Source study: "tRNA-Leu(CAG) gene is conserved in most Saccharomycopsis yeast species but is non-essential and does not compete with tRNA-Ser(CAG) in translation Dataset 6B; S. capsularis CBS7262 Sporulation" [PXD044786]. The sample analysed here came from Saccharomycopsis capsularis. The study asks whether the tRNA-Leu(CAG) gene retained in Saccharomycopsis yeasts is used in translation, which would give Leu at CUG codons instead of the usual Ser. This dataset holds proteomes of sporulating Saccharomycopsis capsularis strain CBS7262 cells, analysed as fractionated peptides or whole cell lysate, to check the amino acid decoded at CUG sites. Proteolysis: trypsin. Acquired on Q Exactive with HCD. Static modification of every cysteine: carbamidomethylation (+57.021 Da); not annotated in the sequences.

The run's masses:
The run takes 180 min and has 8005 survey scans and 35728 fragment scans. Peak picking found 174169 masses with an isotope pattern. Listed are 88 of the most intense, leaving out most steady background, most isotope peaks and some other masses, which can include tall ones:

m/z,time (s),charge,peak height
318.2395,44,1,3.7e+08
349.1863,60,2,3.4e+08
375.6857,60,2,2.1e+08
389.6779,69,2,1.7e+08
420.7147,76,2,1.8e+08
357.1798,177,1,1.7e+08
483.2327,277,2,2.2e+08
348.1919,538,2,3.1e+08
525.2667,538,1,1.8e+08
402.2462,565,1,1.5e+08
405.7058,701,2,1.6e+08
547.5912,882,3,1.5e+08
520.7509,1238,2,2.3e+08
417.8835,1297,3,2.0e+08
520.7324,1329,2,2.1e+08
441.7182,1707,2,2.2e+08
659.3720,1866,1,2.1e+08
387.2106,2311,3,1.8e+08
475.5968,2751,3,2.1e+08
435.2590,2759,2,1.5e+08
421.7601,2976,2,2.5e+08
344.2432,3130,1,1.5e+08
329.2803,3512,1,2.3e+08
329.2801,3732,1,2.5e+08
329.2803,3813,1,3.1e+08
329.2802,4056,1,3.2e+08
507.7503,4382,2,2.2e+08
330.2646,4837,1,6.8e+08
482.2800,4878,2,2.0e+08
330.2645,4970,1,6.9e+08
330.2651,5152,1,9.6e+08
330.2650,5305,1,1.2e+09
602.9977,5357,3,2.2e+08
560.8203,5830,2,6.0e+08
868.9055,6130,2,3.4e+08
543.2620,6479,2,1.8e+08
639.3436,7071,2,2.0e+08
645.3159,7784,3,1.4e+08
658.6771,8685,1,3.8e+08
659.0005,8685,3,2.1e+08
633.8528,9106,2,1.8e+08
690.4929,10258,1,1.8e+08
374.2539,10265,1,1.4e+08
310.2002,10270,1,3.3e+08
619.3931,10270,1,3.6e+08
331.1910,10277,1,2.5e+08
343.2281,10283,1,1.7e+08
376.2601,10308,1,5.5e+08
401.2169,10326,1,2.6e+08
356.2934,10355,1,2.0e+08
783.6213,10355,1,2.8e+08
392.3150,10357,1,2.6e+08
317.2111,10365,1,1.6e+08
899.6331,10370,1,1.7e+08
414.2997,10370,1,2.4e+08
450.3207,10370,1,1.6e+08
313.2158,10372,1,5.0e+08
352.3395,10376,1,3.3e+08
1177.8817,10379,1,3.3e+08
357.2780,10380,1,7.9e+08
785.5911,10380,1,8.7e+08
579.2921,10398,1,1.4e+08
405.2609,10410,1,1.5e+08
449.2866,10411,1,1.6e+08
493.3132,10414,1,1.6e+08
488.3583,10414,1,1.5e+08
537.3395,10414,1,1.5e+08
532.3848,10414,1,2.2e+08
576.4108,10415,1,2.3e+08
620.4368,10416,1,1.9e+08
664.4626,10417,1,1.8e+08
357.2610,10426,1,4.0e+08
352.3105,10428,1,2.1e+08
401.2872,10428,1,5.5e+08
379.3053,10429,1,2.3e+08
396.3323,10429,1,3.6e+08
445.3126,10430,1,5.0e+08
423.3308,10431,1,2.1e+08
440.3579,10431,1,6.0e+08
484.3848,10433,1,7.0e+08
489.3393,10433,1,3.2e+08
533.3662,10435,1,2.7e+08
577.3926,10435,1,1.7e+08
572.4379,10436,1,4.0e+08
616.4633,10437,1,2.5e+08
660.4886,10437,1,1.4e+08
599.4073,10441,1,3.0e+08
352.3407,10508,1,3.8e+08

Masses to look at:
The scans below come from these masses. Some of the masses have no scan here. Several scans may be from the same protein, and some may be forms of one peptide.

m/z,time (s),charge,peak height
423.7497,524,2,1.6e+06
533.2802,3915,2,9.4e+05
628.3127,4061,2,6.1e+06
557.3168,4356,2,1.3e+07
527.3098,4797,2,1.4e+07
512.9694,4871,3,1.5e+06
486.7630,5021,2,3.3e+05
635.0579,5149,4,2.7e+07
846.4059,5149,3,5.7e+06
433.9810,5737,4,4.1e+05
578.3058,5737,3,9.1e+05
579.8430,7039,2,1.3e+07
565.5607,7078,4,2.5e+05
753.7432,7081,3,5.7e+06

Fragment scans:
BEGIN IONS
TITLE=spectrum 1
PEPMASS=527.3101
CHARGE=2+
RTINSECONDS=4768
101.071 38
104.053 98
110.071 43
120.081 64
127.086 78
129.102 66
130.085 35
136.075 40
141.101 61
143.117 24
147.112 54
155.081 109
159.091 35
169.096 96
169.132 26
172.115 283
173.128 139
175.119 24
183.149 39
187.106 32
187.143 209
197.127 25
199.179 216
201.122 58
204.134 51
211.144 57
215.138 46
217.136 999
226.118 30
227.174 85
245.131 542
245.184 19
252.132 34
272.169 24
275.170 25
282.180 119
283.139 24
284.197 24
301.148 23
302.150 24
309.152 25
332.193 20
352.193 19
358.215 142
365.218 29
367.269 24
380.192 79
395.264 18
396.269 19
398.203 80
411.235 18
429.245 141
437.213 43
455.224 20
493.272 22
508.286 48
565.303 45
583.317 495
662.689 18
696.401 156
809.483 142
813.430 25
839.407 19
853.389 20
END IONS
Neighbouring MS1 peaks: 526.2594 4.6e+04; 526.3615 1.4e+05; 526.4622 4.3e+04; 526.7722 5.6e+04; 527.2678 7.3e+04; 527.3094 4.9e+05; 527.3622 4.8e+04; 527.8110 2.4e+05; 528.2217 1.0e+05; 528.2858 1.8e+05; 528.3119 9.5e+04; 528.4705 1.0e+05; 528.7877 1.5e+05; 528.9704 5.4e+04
Fragment assignments: 104.053 M immonium, 127.086 internal GP-CO, 129.102 y1-H2O, 130.085 y1-NH3, 147.112 y1, 155.081 internal GP, 187.106 y2-NH3, 199.179 internal IL-CO, 204.134 y2, 217.136 a2, 226.118 internal PGA, 227.174 internal IL, 245.131 b2, 252.132 internal GPP, 275.170 y3, 283.139 internal PGAG, 284.197 internal LIG, 309.152 internal GPPG, 332.193 y4, 358.215 b3, 365.218 internal IGPP, 380.192 internal PPGAG, 429.245 y5, 583.317 y7, 696.401 y8, 809.483 y9
Candidate: MILIGPPGAGK (99%)

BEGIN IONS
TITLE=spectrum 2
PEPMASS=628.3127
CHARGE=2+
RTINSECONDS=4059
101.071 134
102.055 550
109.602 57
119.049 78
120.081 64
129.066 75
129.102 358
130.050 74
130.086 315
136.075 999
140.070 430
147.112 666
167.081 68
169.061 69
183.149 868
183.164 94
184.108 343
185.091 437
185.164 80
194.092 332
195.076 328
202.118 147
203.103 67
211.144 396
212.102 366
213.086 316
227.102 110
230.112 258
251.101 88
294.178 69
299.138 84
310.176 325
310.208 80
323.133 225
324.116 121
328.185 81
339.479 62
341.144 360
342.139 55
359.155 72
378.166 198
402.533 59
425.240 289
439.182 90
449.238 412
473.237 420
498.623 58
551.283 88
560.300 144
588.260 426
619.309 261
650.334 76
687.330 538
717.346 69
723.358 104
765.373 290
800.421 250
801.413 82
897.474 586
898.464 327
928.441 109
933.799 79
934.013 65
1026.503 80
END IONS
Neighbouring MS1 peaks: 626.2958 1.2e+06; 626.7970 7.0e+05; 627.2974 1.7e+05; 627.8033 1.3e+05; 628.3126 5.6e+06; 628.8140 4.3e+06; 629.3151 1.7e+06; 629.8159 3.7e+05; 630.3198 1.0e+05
Fragment assignments: 101.071 a1, 102.055 E immonium, 129.102 y1-H2O, 130.086 y1-NH3, 136.075 Y immonium, 147.112 y1, 183.149 internal PI-CO, 202.118 a2, 211.144 internal PI, 212.102 b2-H2O, 213.086 b2-NH3, 227.102 internal EP, 230.112 b2, 310.176 y2, 328.185 internal IVD, 341.144 b3-H2O, 359.155 b3, 378.166 internal VDY, 425.240 internal PIVD, 439.182 b4-NH3, 449.238 y7 2+, 473.237 y3, 551.283 b5-H2O, 588.260 y4, 619.309 precursor-H2O 2+, 687.330 y5, 765.373 b7-H2O, 800.421 y6, 897.474 y7, 928.441 b8-H2O, 1026.503 y8
Candidate: QTEPIVDYYK (99%)

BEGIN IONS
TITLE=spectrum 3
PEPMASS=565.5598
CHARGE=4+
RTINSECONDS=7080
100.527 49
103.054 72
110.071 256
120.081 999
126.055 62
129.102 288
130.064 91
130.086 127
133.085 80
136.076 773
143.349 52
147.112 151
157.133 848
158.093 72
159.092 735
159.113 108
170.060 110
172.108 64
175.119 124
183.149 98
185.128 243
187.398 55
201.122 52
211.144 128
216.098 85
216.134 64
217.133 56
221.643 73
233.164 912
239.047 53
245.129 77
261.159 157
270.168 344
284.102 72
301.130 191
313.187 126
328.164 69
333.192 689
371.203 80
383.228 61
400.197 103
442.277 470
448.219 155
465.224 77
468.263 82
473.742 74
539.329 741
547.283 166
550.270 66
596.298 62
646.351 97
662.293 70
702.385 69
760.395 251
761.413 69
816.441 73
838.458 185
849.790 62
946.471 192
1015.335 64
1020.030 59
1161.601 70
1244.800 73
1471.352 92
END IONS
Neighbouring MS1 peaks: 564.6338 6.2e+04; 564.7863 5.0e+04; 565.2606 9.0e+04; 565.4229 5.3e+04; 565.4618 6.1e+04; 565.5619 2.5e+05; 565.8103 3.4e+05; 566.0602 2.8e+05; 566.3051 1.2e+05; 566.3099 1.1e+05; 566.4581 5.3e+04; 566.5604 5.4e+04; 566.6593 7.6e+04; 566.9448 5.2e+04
Fragment assignments: 120.081 F immonium, 136.076 Y immonium, 158.093 y1-NH3, 175.119 y1, 183.149 internal IP-CO, 201.122 internal LS, 211.144 internal IP, 216.098 internal TN, 216.134 internal SK, 217.133 internal PF-CO, 221.643 y4 2+, 233.164 a2, 245.129 internal PF, 261.159 b2, 270.168 y5 2+, 313.187 internal PSK, 442.277 y4, 539.329 y5, 702.385 y6, 816.441 y7, 1161.601 y10
Candidate: FIPSKPLSVEPFTNYPPLGR (90%)

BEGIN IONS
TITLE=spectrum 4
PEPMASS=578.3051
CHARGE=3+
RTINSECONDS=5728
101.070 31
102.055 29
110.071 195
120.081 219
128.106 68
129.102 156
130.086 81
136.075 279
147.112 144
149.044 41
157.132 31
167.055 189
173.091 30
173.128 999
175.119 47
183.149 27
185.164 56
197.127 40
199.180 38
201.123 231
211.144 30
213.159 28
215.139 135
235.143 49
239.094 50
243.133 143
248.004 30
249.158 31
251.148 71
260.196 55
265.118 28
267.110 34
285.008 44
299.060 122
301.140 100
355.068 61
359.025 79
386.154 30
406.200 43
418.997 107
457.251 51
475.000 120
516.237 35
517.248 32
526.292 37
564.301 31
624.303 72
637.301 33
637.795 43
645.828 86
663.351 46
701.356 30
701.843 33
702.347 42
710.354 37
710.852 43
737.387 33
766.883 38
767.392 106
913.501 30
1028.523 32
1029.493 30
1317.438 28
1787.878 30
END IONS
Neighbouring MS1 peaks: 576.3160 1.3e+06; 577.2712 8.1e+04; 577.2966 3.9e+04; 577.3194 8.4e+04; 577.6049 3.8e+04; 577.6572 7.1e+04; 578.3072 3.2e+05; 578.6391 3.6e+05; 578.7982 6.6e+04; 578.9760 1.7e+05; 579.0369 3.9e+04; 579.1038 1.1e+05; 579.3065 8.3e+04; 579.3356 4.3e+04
Fragment assignments: 102.055 E immonium, 110.071 H immonium, 129.102 y1-H2O, 130.086 y1-NH3, 136.075 Y immonium, 147.112 y1, 173.128 a2, 201.123 b2, 215.139 internal LE-CO, 243.133 internal LE, 251.148 internal HL, 260.196 y2, 267.110 internal HE, 457.251 y7 2+, 517.248 internal HLHE, 526.292 y4, 564.301 y9 2+, 645.828 y10 2+, 663.351 y5, 701.356 y11-H2O 2+, 701.843 y11-NH3 2+, 702.347 y11-NH3 2+ 13C, 710.354 y11 2+, 710.852 y11 2+ 13C, 766.883 y12 2+, 913.501 y7, 1028.523 y8
Candidate: SILEYVDHLHEHIK (99%)

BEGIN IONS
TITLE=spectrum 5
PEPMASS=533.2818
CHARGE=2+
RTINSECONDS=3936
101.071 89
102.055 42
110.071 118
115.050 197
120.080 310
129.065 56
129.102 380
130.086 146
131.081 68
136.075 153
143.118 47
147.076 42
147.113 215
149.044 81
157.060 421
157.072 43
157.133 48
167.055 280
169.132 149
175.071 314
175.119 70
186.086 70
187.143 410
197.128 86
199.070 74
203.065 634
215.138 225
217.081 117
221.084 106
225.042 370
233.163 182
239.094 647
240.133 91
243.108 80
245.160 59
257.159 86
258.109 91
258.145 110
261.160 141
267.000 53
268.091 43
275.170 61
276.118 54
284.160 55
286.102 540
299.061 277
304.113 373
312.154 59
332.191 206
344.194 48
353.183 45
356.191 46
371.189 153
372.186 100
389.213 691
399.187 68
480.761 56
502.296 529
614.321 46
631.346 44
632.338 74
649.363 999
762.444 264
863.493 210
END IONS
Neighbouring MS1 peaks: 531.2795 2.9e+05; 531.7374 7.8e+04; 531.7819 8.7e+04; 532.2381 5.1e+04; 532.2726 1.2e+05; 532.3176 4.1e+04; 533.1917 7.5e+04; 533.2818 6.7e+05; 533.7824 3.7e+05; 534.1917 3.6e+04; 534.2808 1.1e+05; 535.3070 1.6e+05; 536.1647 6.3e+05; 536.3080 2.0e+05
Fragment assignments: 101.071 Q immonium, 115.050 internal GG, 120.080 F immonium, 129.102 y1-H2O, 130.086 y1-NH3, 147.113 y1, 175.071 a2, 186.086 internal GQ, 187.143 internal TL-CO, 197.128 internal TL-H2O, 199.070 internal DT-H2O, 203.065 b2, 215.138 internal TL, 217.081 internal DT, 233.163 internal LF-CO, 243.108 internal GGQ, 257.159 y2-H2O, 258.145 y2-NH3, 261.160 internal LF, 275.170 y2, 276.118 a3, 286.102 b3-H2O, 304.113 b3, 332.191 y3, 356.191 internal LGGQ, 372.186 y4-NH3, 389.213 y4, 399.187 b4-H2O, 480.761 y9-H2O 2+, 502.296 y5, 632.338 y6-NH3, 649.363 y6, 762.444 y7, 863.493 y8
Candidate: SDTLFLGGQK (99%)

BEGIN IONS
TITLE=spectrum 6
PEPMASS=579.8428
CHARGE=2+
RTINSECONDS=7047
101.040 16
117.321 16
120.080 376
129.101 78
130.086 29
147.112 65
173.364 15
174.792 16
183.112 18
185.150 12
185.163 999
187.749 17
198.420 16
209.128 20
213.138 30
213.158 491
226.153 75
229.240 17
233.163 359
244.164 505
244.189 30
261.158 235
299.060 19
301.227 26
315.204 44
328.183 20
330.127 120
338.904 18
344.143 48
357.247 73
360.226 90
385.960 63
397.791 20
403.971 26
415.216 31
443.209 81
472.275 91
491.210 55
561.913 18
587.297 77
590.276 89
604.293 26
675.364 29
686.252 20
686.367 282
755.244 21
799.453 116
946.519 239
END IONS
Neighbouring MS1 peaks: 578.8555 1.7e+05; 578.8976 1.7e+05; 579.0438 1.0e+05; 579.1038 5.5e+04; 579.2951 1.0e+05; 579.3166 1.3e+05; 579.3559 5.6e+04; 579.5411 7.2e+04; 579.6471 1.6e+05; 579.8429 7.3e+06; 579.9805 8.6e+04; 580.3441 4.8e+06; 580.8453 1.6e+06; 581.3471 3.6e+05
Fragment assignments: 120.080 F immonium, 129.101 y1-H2O, 130.086 y1-NH3, 147.112 y1, 185.163 a2, 213.158 b2, 226.153 y2-H2O, 233.163 internal IF-CO, 244.164 y2, 261.158 internal IF, 328.183 internal IVD, 330.127 internal VDD, 344.143 internal DDL, 357.247 y3, 360.226 b3, 443.209 internal IVDD, 472.275 y4, 587.297 y5, 686.367 y6, 799.453 y7, 946.519 y8
Candidate: VIFIVDDLPK (99%)

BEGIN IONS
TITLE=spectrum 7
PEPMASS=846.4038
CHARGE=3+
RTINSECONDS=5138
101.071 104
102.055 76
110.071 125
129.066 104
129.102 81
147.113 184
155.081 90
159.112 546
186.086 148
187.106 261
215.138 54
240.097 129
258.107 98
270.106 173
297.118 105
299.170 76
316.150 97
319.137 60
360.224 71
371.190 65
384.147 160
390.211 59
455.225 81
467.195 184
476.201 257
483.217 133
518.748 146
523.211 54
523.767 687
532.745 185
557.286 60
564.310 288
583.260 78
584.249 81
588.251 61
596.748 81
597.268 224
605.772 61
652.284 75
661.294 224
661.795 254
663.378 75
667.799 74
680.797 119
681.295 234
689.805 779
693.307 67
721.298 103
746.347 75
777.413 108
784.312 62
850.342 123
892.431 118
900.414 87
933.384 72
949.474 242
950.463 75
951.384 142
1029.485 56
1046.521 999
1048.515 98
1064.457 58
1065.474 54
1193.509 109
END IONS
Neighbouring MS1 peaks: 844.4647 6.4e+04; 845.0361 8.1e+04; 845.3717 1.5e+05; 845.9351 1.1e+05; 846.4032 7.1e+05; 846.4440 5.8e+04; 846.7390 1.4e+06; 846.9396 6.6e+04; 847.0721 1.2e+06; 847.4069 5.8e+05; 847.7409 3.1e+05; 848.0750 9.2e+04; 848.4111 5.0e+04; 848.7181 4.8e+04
Fragment assignments: 101.071 Q immonium, 102.055 E immonium, 110.071 H immonium, 129.102 y1-H2O, 147.113 y1, 155.081 internal PG, 159.112 a2, 186.086 internal QG, 187.106 b2, 215.138 internal TL, 240.097 internal EQ-H2O, 258.107 internal EQ, 270.106 internal PGD, 299.170 internal QGL, 316.150 b3, 319.137 internal GFN, 360.224 y3, 371.190 internal LEQ, 384.147 internal PGDN, 467.195 b8-H2O 2+, 476.201 b8 2+, 483.217 internal PGDNV, 523.767 y10 2+, 532.745 b9 2+, 564.310 y5, 584.249 b5, 588.251 b10-H2O 2+, 597.268 b10 2+, 652.284 b11-H2O 2+, 661.294 b11 2+, 661.795 b11 2+ 13C, 663.378 y6, 680.797 b12-H2O 2+, 681.295 b12-NH3 2+, 689.805 b12 2+, 693.307 a6, 721.298 b6, 746.347 b13 2+, 777.413 y7, 850.342 b7, 933.384 b8-H2O, 949.474 y9, 951.384 b8, 1029.485 y10-NH3, 1046.521 y10, 1193.509 b10
Candidate: SVEMHHETLEQGLPGDNVGFNVK (99%)

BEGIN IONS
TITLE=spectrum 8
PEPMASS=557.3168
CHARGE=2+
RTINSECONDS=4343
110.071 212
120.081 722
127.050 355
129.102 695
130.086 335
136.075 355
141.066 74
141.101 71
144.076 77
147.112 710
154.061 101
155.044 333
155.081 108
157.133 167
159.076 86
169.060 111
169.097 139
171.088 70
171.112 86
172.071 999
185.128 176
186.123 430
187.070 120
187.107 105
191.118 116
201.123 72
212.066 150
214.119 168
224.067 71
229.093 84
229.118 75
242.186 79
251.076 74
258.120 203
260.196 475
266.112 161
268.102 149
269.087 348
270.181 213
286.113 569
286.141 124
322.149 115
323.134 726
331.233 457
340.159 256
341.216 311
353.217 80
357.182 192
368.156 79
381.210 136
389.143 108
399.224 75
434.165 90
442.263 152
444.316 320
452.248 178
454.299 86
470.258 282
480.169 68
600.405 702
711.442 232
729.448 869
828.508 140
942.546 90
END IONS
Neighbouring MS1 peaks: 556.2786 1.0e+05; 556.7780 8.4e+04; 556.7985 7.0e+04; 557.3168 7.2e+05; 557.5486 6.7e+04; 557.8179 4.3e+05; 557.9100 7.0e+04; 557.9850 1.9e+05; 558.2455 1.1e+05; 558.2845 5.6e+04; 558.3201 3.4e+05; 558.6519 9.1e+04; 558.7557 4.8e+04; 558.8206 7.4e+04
Fragment assignments: 129.102 y1-H2O, 130.086 y1-NH3, 144.076 a2, 147.112 y1, 154.061 b2-H2O, 155.044 b2-NH3, 157.133 internal LA-CO, 159.076 internal EG-CO, 169.060 internal EG-H2O, 172.071 b2, 185.128 internal LA, 186.123 internal NV-CO, 187.070 internal EG, 201.123 internal VE-CO, 214.119 internal NV, 229.093 internal NN, 229.118 internal VE, 242.186 y2-H2O, 258.120 a3, 260.196 y2, 268.102 b3-H2O, 269.087 b3-NH3, 270.181 internal GVL, 286.113 b3, 286.141 internal VEG, 331.233 y3, 341.216 internal GVLA, 368.156 b4-NH3, 399.224 internal EGVL, 444.316 y4, 600.405 y6, 711.442 y7-H2O, 729.448 y7, 828.508 y8
Candidate: GNNVEGVLAIK (99%)

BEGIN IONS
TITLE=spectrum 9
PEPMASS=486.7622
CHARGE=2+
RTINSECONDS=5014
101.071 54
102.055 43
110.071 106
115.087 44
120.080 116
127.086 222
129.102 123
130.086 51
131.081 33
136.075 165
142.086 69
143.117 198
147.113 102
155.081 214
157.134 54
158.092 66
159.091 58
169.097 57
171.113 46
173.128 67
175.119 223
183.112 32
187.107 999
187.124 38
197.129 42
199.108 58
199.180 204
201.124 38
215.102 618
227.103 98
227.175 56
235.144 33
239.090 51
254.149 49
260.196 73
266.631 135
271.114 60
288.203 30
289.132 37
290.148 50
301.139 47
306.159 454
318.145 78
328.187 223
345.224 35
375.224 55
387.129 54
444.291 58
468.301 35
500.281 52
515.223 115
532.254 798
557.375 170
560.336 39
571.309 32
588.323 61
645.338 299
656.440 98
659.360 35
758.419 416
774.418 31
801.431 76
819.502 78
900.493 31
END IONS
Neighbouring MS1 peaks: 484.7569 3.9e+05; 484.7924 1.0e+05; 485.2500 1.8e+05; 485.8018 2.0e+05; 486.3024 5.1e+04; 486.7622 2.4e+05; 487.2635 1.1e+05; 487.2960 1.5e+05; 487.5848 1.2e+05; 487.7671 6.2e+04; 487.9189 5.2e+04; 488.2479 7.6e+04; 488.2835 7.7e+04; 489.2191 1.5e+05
Fragment assignments: 158.092 y1-NH3, 175.119 y1, 187.107 a2, 215.102 b2, 288.203 y2, 328.187 b3, 345.224 y3, 758.419 y7
Candidate: DVLNDAGLR (90%)

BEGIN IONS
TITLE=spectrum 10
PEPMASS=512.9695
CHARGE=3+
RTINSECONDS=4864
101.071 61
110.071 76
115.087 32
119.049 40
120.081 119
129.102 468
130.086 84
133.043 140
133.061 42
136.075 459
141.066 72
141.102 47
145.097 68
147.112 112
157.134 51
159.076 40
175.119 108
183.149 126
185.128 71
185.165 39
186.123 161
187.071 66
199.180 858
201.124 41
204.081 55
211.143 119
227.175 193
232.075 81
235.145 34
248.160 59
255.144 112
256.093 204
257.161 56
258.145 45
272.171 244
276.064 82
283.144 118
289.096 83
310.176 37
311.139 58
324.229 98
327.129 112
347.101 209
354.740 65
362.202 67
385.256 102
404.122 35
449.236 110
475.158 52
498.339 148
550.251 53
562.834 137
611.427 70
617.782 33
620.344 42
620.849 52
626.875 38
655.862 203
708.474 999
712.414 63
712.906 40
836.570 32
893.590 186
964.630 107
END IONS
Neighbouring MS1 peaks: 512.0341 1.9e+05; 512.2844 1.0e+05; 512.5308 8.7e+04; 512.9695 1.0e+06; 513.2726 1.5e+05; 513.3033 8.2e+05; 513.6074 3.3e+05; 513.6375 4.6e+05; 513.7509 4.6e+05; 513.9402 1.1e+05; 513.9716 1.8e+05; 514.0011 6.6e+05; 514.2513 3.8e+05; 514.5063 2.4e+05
Fragment assignments: 133.043 C(cam) immonium, 175.119 y1, 199.180 a2, 227.175 b2, 255.144 y2-NH3, 272.171 y2, 347.101 internal ADC, 385.256 y3, 562.834 y10 2+, 620.344 y11 2+, 620.849 y11 2+ 13C, 655.862 y12 2+, 712.414 y13 2+, 964.630 y9
Candidate: LLADCVGKPVVIPR (99%)

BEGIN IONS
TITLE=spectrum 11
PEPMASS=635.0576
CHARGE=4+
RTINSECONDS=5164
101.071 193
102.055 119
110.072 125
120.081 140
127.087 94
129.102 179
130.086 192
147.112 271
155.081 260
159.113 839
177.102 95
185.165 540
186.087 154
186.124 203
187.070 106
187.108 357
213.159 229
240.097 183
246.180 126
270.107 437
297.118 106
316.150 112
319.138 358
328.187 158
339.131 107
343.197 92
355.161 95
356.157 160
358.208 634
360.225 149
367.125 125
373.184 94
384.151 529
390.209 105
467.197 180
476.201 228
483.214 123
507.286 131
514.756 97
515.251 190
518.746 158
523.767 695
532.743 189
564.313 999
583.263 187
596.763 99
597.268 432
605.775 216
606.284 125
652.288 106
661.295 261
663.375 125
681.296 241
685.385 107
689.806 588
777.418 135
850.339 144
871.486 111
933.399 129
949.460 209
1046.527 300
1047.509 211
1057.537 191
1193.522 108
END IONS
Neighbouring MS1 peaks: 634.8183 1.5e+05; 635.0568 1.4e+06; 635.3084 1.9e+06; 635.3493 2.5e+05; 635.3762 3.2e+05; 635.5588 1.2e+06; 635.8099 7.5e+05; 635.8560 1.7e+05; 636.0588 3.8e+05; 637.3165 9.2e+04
The same neutral mass as scan 7, in a different charge state and at about the same time. Shared peaks include scan 7's y1, y3, y5, y6, y7, y9, y10 and y10 2+.
Fragment assignments: 101.071 Q immonium, 102.055 E immonium, 110.072 H immonium, 120.081 F immonium, 127.087 internal PG-CO, 129.102 y1-H2O, 130.086 y1-NH3, 147.112 y1, 155.081 internal PG, 159.113 a2, 186.087 internal QG, 187.108 b2, 246.180 y2, 270.107 internal PGD, 316.150 b3, 319.138 internal GFN, 343.197 y3-NH3, 360.225 y3, 384.151 internal PGDN, 467.197 b8-H2O 2+, 476.201 b8 2+, 507.286 y4, 514.756 y10-H2O 2+, 515.251 y10-NH3 2+, 523.767 y10 2+, 532.743 b9 2+, 564.313 y5, 597.268 b10 2+, 652.288 b11-H2O 2+, 661.295 b11 2+, 663.375 y6, 681.296 b12-NH3 2+, 689.806 b12 2+, 777.418 y7, 850.339 b7, 949.460 y9, 1046.527 y10, 1193.522 b10
Candidate: SVEMHHETLEQGLPGDNVGFNVK (99%)

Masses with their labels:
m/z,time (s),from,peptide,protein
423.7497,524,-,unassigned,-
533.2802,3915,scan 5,SDTLFLGGQK,T-complex protein 1 subunit alpha (A0AAV5QFC7)
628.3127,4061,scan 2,QTEPIVDYYK,ADK1
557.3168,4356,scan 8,GNNVEGVLAIK,Acetyl-coenzyme A synthetase (A0AAV5QWG8)
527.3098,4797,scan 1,MILIGPPGAGK,ADK1
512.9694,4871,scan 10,LLADCVGKPVVIPR,Phosphotransferase (A0AAV5QLZ2)
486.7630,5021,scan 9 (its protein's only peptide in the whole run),DVLNDAGLR,GTPase-activating protein (A0AAV5QJ37) (rests on one peptide)
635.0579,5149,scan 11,SVEMHHETLEQGLPGDNVGFNVK,Translation elongation factor 1-alpha (A9QGY8)
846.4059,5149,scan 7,SVEMHHETLEQGLPGDNVGFNVK,Translation elongation factor 1-alpha (A9QGY8)
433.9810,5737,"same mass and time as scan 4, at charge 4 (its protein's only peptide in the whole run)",SILEYVDHLHEHIK,Mandelate racemase/muconate lactonizing enzyme C-terminal domain-containing protein (A0AAV5QMM1) (rests on one peptide)
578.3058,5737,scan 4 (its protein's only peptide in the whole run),SILEYVDHLHEHIK,Mandelate racemase/muconate lactonizing enzyme C-terminal domain-containing protein (A0AAV5QMM1) (rests on one peptide)
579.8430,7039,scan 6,VIFIVDDLPK,Acetyl-coenzyme A synthetase (A0AAV5QWG8)
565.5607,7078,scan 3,FIPSKPLSVEPFTNYPPLGR,Translation elongation factor 1-alpha (A9QGY8)
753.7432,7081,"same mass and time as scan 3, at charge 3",FIPSKPLSVEPFTNYPPLGR,Translation elongation factor 1-alpha (A9QGY8)

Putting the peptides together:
- Scans 1 and 2: 2 peptides of Adenylate kinase (ADK1, A0AAV5QXF8, Saccharomycopsis crataegensis). These scans cover residues 37-47 and 213-222 of its 249 residues.
- Scans 3, 7 and 11: 2 peptides of Translation elongation factor 1-alpha (A9QGY8, Saccharomycopsis capsularis). These scans cover residues 190-212 and 303-322 of its 325 residues.
- Scans 6 and 8: 2 peptides of Acetyl-coenzyme A synthetase (DASC09_062050, A0AAV5QWG8, Saccharomycopsis crataegensis). These scans cover residues 471-481 and 612-621 of its 667 residues.